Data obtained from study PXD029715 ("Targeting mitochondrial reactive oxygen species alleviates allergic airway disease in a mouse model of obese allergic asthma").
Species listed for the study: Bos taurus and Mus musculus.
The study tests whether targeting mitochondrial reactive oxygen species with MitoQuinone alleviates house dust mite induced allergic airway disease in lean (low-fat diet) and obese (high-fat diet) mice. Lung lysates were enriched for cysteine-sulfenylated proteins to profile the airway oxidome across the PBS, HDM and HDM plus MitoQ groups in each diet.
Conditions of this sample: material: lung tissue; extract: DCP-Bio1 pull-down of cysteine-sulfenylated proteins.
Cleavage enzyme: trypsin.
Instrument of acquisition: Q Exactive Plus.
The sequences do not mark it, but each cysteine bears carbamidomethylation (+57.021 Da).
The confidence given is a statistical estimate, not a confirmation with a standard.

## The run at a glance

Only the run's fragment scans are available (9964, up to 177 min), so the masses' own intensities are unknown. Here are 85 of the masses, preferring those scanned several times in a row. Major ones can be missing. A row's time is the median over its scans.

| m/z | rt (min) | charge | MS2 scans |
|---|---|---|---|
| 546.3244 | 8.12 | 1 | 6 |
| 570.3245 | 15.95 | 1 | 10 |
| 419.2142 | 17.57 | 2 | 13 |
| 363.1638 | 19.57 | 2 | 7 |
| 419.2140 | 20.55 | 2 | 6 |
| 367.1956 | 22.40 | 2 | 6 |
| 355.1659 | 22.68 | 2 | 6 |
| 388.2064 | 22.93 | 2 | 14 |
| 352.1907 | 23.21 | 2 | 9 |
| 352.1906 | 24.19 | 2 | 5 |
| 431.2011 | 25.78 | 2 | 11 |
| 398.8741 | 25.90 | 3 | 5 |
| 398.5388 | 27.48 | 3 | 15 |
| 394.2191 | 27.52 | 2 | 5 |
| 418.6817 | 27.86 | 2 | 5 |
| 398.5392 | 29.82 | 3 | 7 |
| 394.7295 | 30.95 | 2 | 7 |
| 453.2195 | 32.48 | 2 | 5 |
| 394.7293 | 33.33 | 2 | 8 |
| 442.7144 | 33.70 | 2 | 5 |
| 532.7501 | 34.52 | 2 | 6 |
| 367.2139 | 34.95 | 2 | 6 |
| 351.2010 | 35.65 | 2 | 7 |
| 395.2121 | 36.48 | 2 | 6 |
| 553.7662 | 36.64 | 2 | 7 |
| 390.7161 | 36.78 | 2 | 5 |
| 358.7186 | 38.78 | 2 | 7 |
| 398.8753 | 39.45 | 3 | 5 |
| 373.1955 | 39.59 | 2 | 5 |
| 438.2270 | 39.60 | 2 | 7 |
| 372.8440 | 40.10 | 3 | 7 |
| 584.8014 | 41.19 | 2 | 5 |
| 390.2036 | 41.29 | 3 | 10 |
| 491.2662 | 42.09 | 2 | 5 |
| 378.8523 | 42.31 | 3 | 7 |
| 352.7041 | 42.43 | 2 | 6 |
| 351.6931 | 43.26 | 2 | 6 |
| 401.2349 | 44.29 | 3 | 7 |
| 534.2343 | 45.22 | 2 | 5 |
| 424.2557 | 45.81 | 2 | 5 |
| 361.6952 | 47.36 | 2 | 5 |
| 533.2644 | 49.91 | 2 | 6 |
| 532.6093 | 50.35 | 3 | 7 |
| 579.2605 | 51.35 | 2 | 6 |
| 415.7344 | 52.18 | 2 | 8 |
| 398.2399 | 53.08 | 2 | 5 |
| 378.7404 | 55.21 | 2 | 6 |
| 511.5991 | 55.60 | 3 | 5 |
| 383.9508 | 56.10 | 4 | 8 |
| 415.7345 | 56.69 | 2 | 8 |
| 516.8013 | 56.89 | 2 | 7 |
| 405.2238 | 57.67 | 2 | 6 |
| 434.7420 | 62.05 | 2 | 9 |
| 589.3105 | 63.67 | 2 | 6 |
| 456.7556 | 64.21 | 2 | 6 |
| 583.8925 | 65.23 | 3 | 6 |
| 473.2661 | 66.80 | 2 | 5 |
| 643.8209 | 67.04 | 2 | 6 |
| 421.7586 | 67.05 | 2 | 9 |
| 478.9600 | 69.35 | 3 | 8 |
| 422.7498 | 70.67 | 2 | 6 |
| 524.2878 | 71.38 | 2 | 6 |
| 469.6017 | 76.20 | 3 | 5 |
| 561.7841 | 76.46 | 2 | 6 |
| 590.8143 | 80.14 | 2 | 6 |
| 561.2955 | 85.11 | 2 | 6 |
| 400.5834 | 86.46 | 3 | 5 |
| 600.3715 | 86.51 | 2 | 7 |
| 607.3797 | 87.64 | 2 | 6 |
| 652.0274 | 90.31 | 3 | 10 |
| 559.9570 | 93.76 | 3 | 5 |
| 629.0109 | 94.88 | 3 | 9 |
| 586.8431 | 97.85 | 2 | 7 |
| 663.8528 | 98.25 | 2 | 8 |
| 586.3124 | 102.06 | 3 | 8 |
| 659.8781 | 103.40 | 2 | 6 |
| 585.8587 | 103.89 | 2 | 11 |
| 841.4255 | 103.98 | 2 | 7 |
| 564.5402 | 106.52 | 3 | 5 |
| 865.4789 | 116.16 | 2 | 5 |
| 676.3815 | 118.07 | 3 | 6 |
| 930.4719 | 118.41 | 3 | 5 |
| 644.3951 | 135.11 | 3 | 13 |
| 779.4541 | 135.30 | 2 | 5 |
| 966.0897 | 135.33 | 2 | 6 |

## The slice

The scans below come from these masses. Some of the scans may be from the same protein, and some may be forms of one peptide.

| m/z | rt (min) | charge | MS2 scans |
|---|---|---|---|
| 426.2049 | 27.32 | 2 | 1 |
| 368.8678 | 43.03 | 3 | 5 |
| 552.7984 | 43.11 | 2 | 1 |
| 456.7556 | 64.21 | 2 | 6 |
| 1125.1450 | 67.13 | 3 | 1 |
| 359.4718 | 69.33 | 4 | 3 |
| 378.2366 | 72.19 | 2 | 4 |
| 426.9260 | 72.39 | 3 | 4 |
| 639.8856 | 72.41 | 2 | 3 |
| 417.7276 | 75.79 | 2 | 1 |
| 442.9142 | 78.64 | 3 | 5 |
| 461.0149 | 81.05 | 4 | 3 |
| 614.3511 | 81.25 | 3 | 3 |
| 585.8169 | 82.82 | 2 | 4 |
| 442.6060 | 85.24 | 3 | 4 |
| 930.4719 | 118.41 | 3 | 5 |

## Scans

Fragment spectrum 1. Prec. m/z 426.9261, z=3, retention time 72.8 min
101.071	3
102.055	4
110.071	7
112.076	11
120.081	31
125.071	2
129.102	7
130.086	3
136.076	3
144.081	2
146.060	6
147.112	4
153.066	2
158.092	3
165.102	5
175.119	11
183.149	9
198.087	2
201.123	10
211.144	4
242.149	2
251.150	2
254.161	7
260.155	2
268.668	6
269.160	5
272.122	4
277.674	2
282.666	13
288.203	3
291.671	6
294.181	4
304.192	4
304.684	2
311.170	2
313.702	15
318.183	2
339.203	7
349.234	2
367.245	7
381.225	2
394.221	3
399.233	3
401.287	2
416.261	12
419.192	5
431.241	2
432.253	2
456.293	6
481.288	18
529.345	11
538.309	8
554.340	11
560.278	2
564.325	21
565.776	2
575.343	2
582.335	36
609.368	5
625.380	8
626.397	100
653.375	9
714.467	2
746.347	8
Possible peptides: {"RPLNTAPIQLR": 0.99}
Protein: Advanced glycosylation end product-specific receptor (Ager, Q62151)
Matched peaks: {"101.071": "immonium Q", "158.092": "y1-NH3", "175.119": "y1", "183.149": "int. PL-CO", "211.144": "int. PL", "242.149": "int. IQ", "254.161": "b2", "282.666": "b5-H2O^2", "288.203": "y2", "291.671": "b5^2", "313.702": "y5^2", "318.183": "b6-H2O^2", "339.203": "int. PIQ", "349.234": "b3-H2O", "367.245": "b3", "399.233": "y3-NH3", "416.261": "y3", "432.253": "b8^2", "481.288": "b4", "529.345": "y4", "554.340": "a5", "564.325": "b5-H2O", "582.335": "b5", "609.368": "y5-NH3", "625.380": "a6", "626.397": "y5", "653.375": "b6"}

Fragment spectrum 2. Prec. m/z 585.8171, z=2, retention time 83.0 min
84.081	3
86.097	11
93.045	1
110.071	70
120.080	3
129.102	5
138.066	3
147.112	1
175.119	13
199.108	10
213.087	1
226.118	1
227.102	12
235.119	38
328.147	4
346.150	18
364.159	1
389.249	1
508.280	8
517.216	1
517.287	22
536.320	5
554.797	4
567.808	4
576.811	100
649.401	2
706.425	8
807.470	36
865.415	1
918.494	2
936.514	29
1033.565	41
Possible peptides: {"HPETGLFTLR": 0.99}
Protein: Advanced glycosylation end product-specific receptor (Ager, Q62151)
Matched peaks: {"86.097": "immonium L/I", "110.071": "immonium H", "120.080": "immonium F", "175.119": "y1", "199.108": "int. PE-CO", "227.102": "int. PE", "235.119": "b2", "328.147": "int. PET", "346.150": "b3-H2O", "364.159": "b3", "389.249": "y3", "508.280": "y9-H2O^2", "517.287": "y9^2", "536.320": "y4", "576.811": "precursor-H2O^2", "649.401": "y5", "706.425": "y6", "807.470": "y7", "865.415": "b8-H2O", "936.514": "y8", "1033.565": "y9"}

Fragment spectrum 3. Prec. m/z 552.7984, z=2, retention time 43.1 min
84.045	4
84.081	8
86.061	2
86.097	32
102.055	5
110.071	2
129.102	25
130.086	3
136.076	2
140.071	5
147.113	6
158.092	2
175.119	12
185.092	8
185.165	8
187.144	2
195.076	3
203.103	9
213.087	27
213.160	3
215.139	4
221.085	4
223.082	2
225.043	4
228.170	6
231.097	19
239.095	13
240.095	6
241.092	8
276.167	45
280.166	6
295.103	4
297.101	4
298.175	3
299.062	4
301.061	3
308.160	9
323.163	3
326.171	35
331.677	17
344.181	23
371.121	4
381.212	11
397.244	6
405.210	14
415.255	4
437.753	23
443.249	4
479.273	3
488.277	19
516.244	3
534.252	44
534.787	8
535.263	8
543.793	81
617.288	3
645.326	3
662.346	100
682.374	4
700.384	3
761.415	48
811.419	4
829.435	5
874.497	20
Possible peptides: {"ETLVKEETR": 0.99}
Protein: Advanced glycosylation end product-specific receptor (Ager, Q62151)
Matched peaks: {"84.045": "immonium E-H2O", "84.081": "immonium K-NH3", "86.097": "immonium L/I", "102.055": "a1", "158.092": "y1-NH3", "175.119": "y1", "185.165": "int. LV-CO", "187.144": "int. TL-CO", "203.103": "a2", "213.087": "b2-H2O", "213.160": "int. LV", "215.139": "int. TL", "228.170": "int. VK", "231.097": "b2", "276.167": "y2", "323.163": "y5-NH3^2", "326.171": "b3-H2O", "331.677": "y5^2", "344.181": "b3", "381.212": "y6^2", "405.210": "y3", "415.255": "a4", "437.753": "y7^2", "443.249": "b4", "479.273": "y8-H2O^2", "488.277": "y8^2", "516.244": "y4-H2O", "534.252": "y4", "543.793": "precursor-H2O^2", "645.326": "y5-NH3", "662.346": "y5", "682.374": "b6-H2O", "700.384": "b6", "761.415": "y6", "811.419": "b7-H2O", "829.435": "b7", "874.497": "y7"}

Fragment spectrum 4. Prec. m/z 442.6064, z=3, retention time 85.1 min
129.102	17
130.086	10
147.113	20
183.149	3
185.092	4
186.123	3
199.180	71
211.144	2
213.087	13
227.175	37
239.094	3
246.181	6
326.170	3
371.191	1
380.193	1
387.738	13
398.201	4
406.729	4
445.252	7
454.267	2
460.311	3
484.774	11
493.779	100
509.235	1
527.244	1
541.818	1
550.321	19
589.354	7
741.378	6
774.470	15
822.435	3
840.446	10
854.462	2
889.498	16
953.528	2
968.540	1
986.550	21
Possible peptides: {"LLIPDGKETLVK": 0.99}
Protein: Advanced glycosylation end product-specific receptor (Ager, Q62151)
Matched peaks: {"129.102": "y1-H2O", "130.086": "y1-NH3", "147.113": "y1", "183.149": "int. IP-CO", "185.092": "int. PD-CO", "186.123": "int. GK", "199.180": "a2", "211.144": "int. IP", "213.087": "int. PD", "227.175": "b2", "246.181": "y2", "326.170": "int. IPD", "387.738": "y7^2", "398.201": "int. PDGK", "445.252": "y8^2", "460.311": "y4", "484.774": "y9-H2O^2", "493.779": "y9^2", "527.244": "int. PDGKE", "550.321": "y10^2", "589.354": "y5", "774.470": "y7", "889.498": "y8", "968.540": "y9-H2O", "986.550": "y9"}

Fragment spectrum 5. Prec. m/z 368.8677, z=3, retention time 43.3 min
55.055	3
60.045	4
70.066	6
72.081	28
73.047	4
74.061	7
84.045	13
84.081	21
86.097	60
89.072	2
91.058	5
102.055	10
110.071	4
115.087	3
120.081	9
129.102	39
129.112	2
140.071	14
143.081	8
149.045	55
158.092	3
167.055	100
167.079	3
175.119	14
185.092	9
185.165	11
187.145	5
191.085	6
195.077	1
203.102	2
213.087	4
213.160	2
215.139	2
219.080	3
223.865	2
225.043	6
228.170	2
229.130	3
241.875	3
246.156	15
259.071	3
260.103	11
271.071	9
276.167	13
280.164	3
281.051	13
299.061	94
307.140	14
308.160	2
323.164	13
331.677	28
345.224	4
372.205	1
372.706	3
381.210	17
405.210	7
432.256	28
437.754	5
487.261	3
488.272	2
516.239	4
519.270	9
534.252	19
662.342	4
Same neutral mass as scan 3, at another charge and at about the same time. Shared peaks include that scan's y2, y3, y4, y5, y5^2, y6^2, y7^2 and y8^2.
Possible peptides: {"ETLVKEETR": 0.99}
Protein: Advanced glycosylation end product-specific receptor (Ager, Q62151)
Matched peaks: {"72.081": "immonium V", "74.061": "immonium T", "84.045": "immonium E-H2O", "84.081": "immonium K-NH3", "86.097": "immonium L/I", "102.055": "a1", "129.112": "immonium R", "158.092": "y1-NH3", "175.119": "y1", "203.102": "a2", "213.087": "b2-H2O", "276.167": "y2", "323.164": "y5-NH3^2", "331.677": "y5^2", "372.205": "y6-H2O^2", "381.210": "y6^2", "405.210": "y3", "437.754": "y7^2", "488.272": "y8^2", "516.239": "y4-H2O", "534.252": "y4", "662.342": "y5"}

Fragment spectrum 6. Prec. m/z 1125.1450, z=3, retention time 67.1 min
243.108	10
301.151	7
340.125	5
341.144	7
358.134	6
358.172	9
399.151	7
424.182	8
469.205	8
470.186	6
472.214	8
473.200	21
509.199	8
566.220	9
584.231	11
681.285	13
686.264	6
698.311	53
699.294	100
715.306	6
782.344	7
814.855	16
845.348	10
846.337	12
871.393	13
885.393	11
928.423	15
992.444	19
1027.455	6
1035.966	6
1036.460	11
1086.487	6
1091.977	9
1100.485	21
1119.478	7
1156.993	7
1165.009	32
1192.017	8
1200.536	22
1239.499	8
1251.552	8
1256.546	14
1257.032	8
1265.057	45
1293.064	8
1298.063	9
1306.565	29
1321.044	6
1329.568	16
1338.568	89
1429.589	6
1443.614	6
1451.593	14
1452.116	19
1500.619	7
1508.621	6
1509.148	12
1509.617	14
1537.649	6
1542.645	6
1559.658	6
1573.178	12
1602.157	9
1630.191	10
Possible peptides: {"KAPESQEDEEERAELNQSEEAEM(+15.99)PENGAGGP": 0.90}
Protein: Advanced glycosylation end product-specific receptor (Ager, Q62151)
Matched peaks: {"243.108": "int. NQ", "301.151": "y4", "341.144": "int. PEN", "358.172": "y5", "469.205": "int. PENGA", "472.214": "y6", "584.231": "y7-NH3", "681.285": "y8-NH3", "686.264": "int. PESQED", "698.311": "y8", "814.855": "b14^2", "845.348": "y9", "871.393": "b15^2", "885.393": "b8", "928.423": "b16^2", "992.444": "b17^2", "1027.455": "b18-NH3^2", "1035.966": "b18^2", "1036.460": "b18^2 13C", "1091.977": "b19-NH3^2", "1100.485": "b19^2", "1119.478": "precursor-NH3^3", "1165.009": "b20^2", "1192.017": "b21-NH3^2", "1200.536": "b21^2", "1256.546": "b22-NH3^2", "1265.057": "b22^2", "1329.568": "b23-H2O^2", "1338.568": "b23^2", "1451.593": "b25^2", "1508.621": "b26^2"}

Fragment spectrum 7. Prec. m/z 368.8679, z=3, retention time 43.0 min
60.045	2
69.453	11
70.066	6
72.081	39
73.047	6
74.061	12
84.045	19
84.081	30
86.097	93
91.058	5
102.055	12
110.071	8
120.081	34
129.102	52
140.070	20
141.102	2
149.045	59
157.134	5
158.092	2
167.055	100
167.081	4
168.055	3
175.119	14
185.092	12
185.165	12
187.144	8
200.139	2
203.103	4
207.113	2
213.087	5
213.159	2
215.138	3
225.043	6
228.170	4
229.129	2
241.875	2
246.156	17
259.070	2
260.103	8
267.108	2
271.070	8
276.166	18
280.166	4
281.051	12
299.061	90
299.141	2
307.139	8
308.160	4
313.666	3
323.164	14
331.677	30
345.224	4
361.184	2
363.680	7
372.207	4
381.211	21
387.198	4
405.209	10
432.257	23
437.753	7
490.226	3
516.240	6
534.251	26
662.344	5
The same neutral mass as scan 3, in a different charge state and at about the same time. Shared peaks include that scan's y1, y2, y3, y4, y5, y5^2, y6^2 and y7^2.
Possible peptides: {"ETLVKEETR": 0.99}
Protein: Advanced glycosylation end product-specific receptor (Ager, Q62151)
Matched peaks: {"72.081": "immonium V", "74.061": "immonium T", "84.045": "immonium E-H2O", "84.081": "immonium K-NH3", "86.097": "immonium L/I", "102.055": "a1", "158.092": "y1-NH3", "175.119": "y1", "203.103": "a2", "213.087": "b2-H2O", "276.166": "y2", "323.164": "y5-NH3^2", "331.677": "y5^2", "372.207": "y6-H2O^2", "381.211": "y6^2", "387.198": "y3-H2O", "405.209": "y3", "437.753": "y7^2", "516.240": "y4-H2O", "534.251": "y4", "662.344": "y5"}

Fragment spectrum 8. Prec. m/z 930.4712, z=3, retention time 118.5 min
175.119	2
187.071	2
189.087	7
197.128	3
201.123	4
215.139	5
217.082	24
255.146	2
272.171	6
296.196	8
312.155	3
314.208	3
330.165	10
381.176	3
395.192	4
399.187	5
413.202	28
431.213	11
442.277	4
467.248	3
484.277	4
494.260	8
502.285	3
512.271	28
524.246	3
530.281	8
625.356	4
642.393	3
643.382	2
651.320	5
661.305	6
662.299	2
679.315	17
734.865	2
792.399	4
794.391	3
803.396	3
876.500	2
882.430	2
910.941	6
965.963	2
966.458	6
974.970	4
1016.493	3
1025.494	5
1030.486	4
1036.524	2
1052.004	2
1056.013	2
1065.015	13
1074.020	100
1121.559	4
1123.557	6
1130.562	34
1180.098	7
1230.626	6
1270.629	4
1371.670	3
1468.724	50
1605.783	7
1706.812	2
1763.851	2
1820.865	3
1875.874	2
Possible peptides: {"SELTVIPTQGGTHPTFSCSFSLGLPR": 0.99}
Protein: Advanced glycosylation end product-specific receptor (Ager, Q62151)
Matched peaks: {"175.119": "y1", "189.087": "a2", "197.128": "int. LT-H2O", "201.123": "int. TV", "215.139": "int. LT", "217.082": "b2", "255.146": "y2-NH3", "272.171": "y2", "296.196": "int. LTV-H2O", "312.155": "b3-H2O", "314.208": "int. LTV", "330.165": "b3", "413.202": "b4-H2O", "431.213": "b4", "442.277": "y4", "502.285": "a5", "512.271": "b5-H2O", "530.281": "b5", "625.356": "b6-H2O", "642.393": "y6", "734.865": "y13^2", "794.391": "y14-H2O^2", "803.396": "y14^2", "876.500": "y8", "882.430": "y16^2", "910.941": "y17^2", "965.963": "y18-H2O^2", "966.458": "y18-NH3^2", "974.970": "y18^2", "1016.493": "y19-H2O^2", "1025.494": "y19^2", "1036.524": "y9", "1065.015": "y20-H2O^2", "1074.020": "y20^2", "1121.559": "y21-H2O^2", "1123.557": "y10", "1130.562": "y21^2", "1180.098": "y22^2", "1230.626": "y23^2", "1270.629": "y11", "1371.670": "y12", "1468.724": "y13", "1605.783": "y14", "1763.851": "y16", "1820.865": "y17"}

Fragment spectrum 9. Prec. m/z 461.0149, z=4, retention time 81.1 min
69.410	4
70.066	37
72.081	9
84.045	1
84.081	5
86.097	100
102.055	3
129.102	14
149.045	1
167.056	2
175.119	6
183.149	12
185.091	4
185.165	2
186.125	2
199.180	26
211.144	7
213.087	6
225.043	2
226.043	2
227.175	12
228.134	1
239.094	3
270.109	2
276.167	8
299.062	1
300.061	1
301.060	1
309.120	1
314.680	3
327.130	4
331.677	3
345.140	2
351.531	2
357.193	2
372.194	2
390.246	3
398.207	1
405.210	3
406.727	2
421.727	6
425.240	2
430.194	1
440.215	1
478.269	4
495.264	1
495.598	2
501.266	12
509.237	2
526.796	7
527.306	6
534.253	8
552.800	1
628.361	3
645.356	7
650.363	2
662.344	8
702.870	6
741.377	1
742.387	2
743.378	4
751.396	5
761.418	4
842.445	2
Relative to scan 4, this peptide measures about 515.23 Da heavier. Shared peaks include that scan's b2. Moved by the same mass, divided by the ion's charge: scan 4's y1 to 662.344 (y5 here), y2 to 761.418 (y6 here), y7^2 to 645.356 (y11^2 here), y8^2 to 702.870 (y12^2 here), y9^2 to 751.396 (y13^2 here).
Possible peptides: {"LLIPDGKETLVKEETR": 0.99}
Protein: Advanced glycosylation end product-specific receptor (Ager, Q62151)
Matched peaks: {"70.066": "immonium P", "72.081": "immonium V", "84.045": "immonium E-H2O", "84.081": "immonium K-NH3", "86.097": "immonium L/I", "102.055": "immonium E", "175.119": "y1", "183.149": "int. IP-CO", "185.091": "int. PD-CO", "186.125": "int. GK", "199.180": "a2", "211.144": "int. IP", "213.087": "int. PD", "227.175": "b2", "270.109": "int. PDG", "276.167": "y2", "331.677": "y5^2", "405.210": "y3", "425.240": "b8-NH3^2", "430.194": "int. DGKE", "501.266": "y13^3", "534.253": "y4", "552.800": "y9^2", "645.356": "y11^2", "662.344": "y5", "702.870": "y12^2", "742.387": "y13-H2O^2", "751.396": "y13^2", "761.418": "y6"}
Likely interfering peptide: ETNLESLPLVDTHSKR, charge 4, m/z 460.50; its peaks: b3 345.140, y3 390.246, y4 527.306, y6 743.378, y7 842.445

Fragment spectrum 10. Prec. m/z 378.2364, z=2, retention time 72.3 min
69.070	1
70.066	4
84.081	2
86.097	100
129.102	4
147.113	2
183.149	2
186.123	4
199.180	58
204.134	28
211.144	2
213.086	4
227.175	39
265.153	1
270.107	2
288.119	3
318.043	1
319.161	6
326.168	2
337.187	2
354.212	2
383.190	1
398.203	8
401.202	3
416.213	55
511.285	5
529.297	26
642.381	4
Relative to scan 4, this peptide measures about 570.34 Da lighter. Shared peaks include scan 4's b2 and y1. Shifted by that mass, divided by the ion's charge: scan 4's y7 to 204.134 (y2 here), y8 to 319.161 (y3 here), y9 to 416.213 (y4 here), y10^2 to 265.153 (y5^2 here).
Possible peptides: {"LLIPDGK": 0.99}
Protein: Advanced glycosylation end product-specific receptor (Ager, Q62151)
Matched peaks: {"70.066": "immonium P", "84.081": "immonium K-NH3", "86.097": "immonium L/I", "129.102": "y1-H2O", "147.113": "y1", "183.149": "int. IP-CO", "186.123": "y2-H2O", "199.180": "a2", "204.134": "y2", "211.144": "int. IP", "213.086": "int. PD", "227.175": "b2", "265.153": "y5^2", "270.107": "int. PDG", "319.161": "y3", "326.168": "int. IPD", "383.190": "int. IPDG", "398.203": "y4-H2O", "416.213": "y4", "511.285": "y5-H2O", "529.297": "y5", "642.381": "y6"}

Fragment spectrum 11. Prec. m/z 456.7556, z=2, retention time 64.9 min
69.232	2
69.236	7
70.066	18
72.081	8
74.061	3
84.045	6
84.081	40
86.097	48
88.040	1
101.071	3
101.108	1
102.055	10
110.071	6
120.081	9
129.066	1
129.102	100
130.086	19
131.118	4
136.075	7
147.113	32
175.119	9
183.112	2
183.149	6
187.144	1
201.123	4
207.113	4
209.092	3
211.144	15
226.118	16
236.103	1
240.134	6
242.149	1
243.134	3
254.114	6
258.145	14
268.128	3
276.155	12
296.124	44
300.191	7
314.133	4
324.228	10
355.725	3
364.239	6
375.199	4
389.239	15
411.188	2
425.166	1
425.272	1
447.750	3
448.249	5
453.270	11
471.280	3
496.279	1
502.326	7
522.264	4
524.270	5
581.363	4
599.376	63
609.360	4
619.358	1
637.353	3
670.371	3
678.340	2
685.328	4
Possible peptides: {"EPSPLLEK": 0.98}
Protein: Protein polybromo-1 (Pbrm1, Q8BSQ9)
Matched peaks: {"70.066": "immonium P", "84.045": "immonium E-H2O", "84.081": "immonium K-NH3", "86.097": "immonium L/I", "101.108": "immonium K", "102.055": "a1", "129.102": "y1-H2O", "130.086": "y1-NH3", "147.113": "y1", "183.149": "int. PL-CO", "209.092": "b2-H2O", "211.144": "int. PL", "243.134": "int. LE", "258.145": "y2-H2O", "276.155": "y2", "296.124": "b3-H2O", "300.191": "y5^2", "314.133": "b3", "324.228": "int. PLL", "389.239": "y3", "411.188": "b4", "447.750": "precursor-H2O^2", "453.270": "int. PLLE", "496.279": "a5", "502.326": "y4", "524.270": "b5", "581.363": "y5-H2O", "599.376": "y5", "609.360": "a6", "637.353": "b6"}

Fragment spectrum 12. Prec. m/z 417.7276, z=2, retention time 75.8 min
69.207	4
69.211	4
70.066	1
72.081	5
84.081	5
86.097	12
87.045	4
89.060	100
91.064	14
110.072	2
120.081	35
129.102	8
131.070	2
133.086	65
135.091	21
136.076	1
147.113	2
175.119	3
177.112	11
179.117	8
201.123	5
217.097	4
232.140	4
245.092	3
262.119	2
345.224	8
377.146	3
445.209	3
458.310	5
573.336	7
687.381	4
Possible peptides: {"FNDILGR": 0.99}
Protein: Casein kinase II subunit alpha (Csnk2a1, Q60737)
Matched peaks: {"86.097": "immonium L/I", "120.081": "immonium F", "175.119": "y1", "232.140": "y2", "245.092": "b2-NH3", "262.119": "b2", "345.224": "y3", "377.146": "b3", "458.310": "y4", "573.336": "y5", "687.381": "y6"}

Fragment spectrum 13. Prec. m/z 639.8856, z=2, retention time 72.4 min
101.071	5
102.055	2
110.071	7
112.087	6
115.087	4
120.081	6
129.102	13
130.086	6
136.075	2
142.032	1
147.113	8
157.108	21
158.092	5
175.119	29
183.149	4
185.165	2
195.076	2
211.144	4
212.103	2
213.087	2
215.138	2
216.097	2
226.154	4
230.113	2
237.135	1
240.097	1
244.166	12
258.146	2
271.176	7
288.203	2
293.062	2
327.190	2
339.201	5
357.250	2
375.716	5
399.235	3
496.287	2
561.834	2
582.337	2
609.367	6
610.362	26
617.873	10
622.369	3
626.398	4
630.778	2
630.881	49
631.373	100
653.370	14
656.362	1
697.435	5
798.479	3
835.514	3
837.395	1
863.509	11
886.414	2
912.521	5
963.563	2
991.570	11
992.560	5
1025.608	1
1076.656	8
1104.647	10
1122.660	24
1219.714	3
Same neutral mass as scan 1, at another charge and at about the same time. Recurring here: scan 1's b5, b6, y1, y2 and y5.
Possible peptides: {"RPLNTAPIQLR": 0.99}
Protein: Advanced glycosylation end product-specific receptor (Ager, Q62151)
Matched peaks: {"101.071": "immonium Q", "112.087": "immonium R-NH3", "157.108": "y1-H2O", "158.092": "y1-NH3", "175.119": "y1", "183.149": "int. PL-CO", "211.144": "int. PL", "216.097": "int. NT", "237.135": "b2-NH3", "271.176": "y2-NH3", "288.203": "y2", "327.190": "b6^2", "339.201": "int. PIQ", "375.716": "b7^2", "399.235": "y3-NH3", "496.287": "b9^2", "561.834": "y10^2", "582.337": "b5", "609.367": "y5-NH3", "626.398": "y5", "630.881": "precursor-H2O^2", "631.373": "precursor-NH3^2", "653.370": "b6", "697.435": "y6", "798.479": "y7", "835.514": "a8", "863.509": "b8", "912.521": "y8", "991.570": "b9", "1025.608": "y9", "1076.656": "a10", "1104.647": "b10", "1122.660": "y10"}

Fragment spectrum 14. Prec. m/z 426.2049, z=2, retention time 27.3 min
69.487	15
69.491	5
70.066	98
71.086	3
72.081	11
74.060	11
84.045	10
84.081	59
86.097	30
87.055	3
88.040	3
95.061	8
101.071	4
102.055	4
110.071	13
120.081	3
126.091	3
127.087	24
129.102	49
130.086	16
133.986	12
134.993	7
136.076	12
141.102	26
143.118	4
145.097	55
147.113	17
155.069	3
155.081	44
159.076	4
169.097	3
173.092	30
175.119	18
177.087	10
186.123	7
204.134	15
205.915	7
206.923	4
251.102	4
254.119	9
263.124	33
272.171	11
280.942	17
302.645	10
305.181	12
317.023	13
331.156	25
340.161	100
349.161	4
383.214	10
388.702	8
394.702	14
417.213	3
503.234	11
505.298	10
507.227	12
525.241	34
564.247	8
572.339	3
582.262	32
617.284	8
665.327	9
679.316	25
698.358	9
Possible peptides: {"TAPGPGGHTG": 0.90}
Protein: Isoform 3 of PALM2-AKAP2 fusion protein (Pakap, O54931-3) (or a close relative)
Matched peaks: {"70.066": "immonium P", "74.060": "a1", "110.071": "immonium H", "141.102": "int. AP-CO", "145.097": "a2", "155.081": "b2-H2O", "159.076": "y2-H2O", "169.097": "int. AP", "173.092": "b2", "177.087": "y2", "254.119": "y6-H2O^2", "263.124": "y6^2", "331.156": "y8-H2O^2", "340.161": "y8^2", "349.161": "int. PGGH", "503.234": "int. PGPGGH", "507.227": "y6-H2O", "525.241": "y6", "564.247": "y7-H2O", "582.262": "y7", "679.316": "y8"}

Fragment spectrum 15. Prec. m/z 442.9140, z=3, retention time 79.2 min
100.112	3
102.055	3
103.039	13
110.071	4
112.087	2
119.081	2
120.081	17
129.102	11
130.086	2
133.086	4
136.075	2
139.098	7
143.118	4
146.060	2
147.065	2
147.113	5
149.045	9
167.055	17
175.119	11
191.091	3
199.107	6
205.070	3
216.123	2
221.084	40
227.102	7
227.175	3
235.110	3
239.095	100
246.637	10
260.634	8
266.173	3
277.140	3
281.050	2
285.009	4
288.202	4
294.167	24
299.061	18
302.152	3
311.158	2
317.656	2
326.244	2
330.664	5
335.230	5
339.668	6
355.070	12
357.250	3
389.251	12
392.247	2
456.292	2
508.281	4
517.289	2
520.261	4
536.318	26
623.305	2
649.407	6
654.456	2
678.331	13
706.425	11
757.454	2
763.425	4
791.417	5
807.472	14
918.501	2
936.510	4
Against scan 2, the neutral mass is about 156.10 Da heavier. The peaks in common include scan 2's y1, y3, y4, y5, y6, y7, y8 and y9^2. Shifted by that mass: that scan's b3 to 520.261 (b4 here).
Possible peptides: {"RHPETGLFTLR": 0.99}
Protein: Advanced glycosylation end product-specific receptor (Ager, Q62151)
Matched peaks: {"102.055": "immonium E", "110.071": "immonium H", "112.087": "immonium R-NH3", "120.081": "immonium F", "175.119": "y1", "260.634": "b4^2", "266.173": "a2", "277.140": "b2-NH3", "288.202": "y2", "294.167": "b2", "302.152": "b5-H2O^2", "311.158": "b5^2", "330.664": "b6-H2O^2", "339.668": "b6^2", "389.251": "y3", "508.281": "y9-H2O^2", "517.289": "y9^2", "520.261": "b4", "536.318": "y4", "649.407": "y5", "678.331": "b6", "706.425": "y6", "763.425": "a7", "791.417": "b7", "807.472": "y7", "918.501": "y8-H2O", "936.510": "y8"}

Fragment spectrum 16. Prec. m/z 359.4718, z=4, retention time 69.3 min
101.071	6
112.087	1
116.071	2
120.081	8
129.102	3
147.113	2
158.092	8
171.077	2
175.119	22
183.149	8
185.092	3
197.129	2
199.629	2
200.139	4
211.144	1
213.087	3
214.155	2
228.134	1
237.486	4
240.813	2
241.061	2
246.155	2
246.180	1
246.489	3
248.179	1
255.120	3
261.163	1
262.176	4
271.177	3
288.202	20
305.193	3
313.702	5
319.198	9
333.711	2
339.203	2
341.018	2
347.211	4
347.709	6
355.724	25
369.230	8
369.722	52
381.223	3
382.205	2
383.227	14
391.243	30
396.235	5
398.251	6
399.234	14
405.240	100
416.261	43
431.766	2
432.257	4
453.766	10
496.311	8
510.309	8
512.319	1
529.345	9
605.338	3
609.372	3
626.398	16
Against scan 13, this peptide measures about 156.10 Da heavier. Shared peaks include scan 13's y1, y2 and y5. Moved by the same mass, divided by the ion's charge: that scan's b6^2 to 405.240 (b7^2 here), b7^2 to 453.766 (b8^2 here).
Possible peptides: {"RRPLNTAPIQLR": 0.99}
Protein: Advanced glycosylation end product-specific receptor (Ager, Q62151)
Matched peaks: {"101.071": "immonium Q", "112.087": "immonium R-NH3", "158.092": "y1-NH3", "175.119": "y1", "183.149": "int. PL-CO", "200.139": "int. LN-CO", "211.144": "int. PL", "228.134": "int. LN", "262.176": "b4^2", "271.177": "y2-NH3", "288.202": "y2", "313.702": "y5^2", "319.198": "b5^2", "339.203": "int. PIQ", "369.722": "b6^2", "383.227": "b10^3", "396.235": "b7-H2O^2", "398.251": "y3-H2O", "399.234": "y3-NH3", "405.240": "b7^2", "416.261": "y3", "453.766": "b8^2", "510.309": "b9^2", "512.319": "y4-NH3", "529.345": "y4", "609.372": "y5-NH3", "626.398": "y5"}

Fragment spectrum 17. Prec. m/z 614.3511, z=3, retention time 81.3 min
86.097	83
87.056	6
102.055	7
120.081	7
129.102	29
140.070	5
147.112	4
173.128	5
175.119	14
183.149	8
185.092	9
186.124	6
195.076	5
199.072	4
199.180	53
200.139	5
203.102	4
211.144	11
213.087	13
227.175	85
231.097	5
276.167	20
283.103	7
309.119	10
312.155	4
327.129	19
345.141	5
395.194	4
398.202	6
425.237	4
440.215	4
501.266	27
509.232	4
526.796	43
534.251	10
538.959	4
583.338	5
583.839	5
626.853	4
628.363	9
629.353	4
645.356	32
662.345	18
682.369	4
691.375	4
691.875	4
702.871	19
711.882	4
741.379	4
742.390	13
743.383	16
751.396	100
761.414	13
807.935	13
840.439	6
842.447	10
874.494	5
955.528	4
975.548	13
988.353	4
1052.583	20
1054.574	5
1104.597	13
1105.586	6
The same neutral mass as scan 9, in a different charge state and at about the same time. The peaks in common include that scan's y2, y4, y5, y6, y11^2, y12^2, y13^2 and y13^3.
Possible peptides: {"LLIPDGKETLVKEETR": 0.99}
Protein: Advanced glycosylation end product-specific receptor (Ager, Q62151)
Matched peaks: {"86.097": "immonium L/I", "102.055": "immonium E", "175.119": "y1", "183.149": "int. IP-CO", "185.092": "int. PD-CO", "186.124": "int. GK", "199.180": "a2", "211.144": "int. IP", "213.087": "int. PD", "227.175": "b2", "276.167": "y2", "398.202": "int. PDGK", "425.237": "b8-NH3^2", "501.266": "y13^3", "534.251": "y4", "538.959": "y14^3", "645.356": "y11^2", "662.345": "y5", "702.871": "y12^2", "742.390": "y13-H2O^2", "751.396": "y13^2", "761.414": "y6", "807.935": "y14^2", "874.494": "y7", "975.548": "y8", "1104.597": "y9"}
Likely interfering peptide: ETNLESLPLVDTHSKR, charge 3, m/z 613.66; its peaks: b2 231.097, b3 345.141, y6 743.383, y7 842.447, y8 955.528, y9 1052.583

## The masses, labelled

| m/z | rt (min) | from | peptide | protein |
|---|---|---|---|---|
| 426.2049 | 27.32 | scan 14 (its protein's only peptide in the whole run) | TAPGPGGHTG | Pakap (or a close relative) (rests on one peptide) |
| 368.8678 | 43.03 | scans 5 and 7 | ETLVKEETR | Ager |
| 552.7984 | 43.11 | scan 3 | ETLVKEETR | Ager |
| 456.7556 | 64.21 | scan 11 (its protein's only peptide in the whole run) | EPSPLLEK | Pbrm1 (rests on one peptide) |
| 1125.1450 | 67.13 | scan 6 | KAPESQEDEEERAELNQSEEAEM(+15.99)PENGAGGP | Ager |
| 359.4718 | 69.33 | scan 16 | RRPLNTAPIQLR | Ager |
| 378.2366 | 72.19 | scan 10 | LLIPDGK | Ager |
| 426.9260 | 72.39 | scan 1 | RPLNTAPIQLR | Ager |
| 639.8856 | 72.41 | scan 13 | RPLNTAPIQLR | Ager |
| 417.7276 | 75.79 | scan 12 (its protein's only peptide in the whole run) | FNDILGR | Csnk2a1 (rests on one peptide) |
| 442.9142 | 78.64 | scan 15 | RHPETGLFTLR | Ager |
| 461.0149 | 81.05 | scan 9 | LLIPDGKETLVKEETR | Ager |
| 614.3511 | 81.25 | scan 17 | LLIPDGKETLVKEETR | Ager |
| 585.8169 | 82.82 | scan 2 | HPETGLFTLR | Ager |
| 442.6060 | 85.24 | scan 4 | LLIPDGKETLVK | Ager |
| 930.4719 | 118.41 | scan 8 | SELTVIPTQGGTHPTFSCSFSLGLPR | Ager |

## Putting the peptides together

- Scans 1, 2, 3, 4, 5, 6, 7, 8, 9, 10, 13, 15, 16 and 17: 10 peptides of Advanced glycosylation end product-specific receptor (Ager, Q62151). These scans cover residues 162-226 and 372-402 of its 402 residues.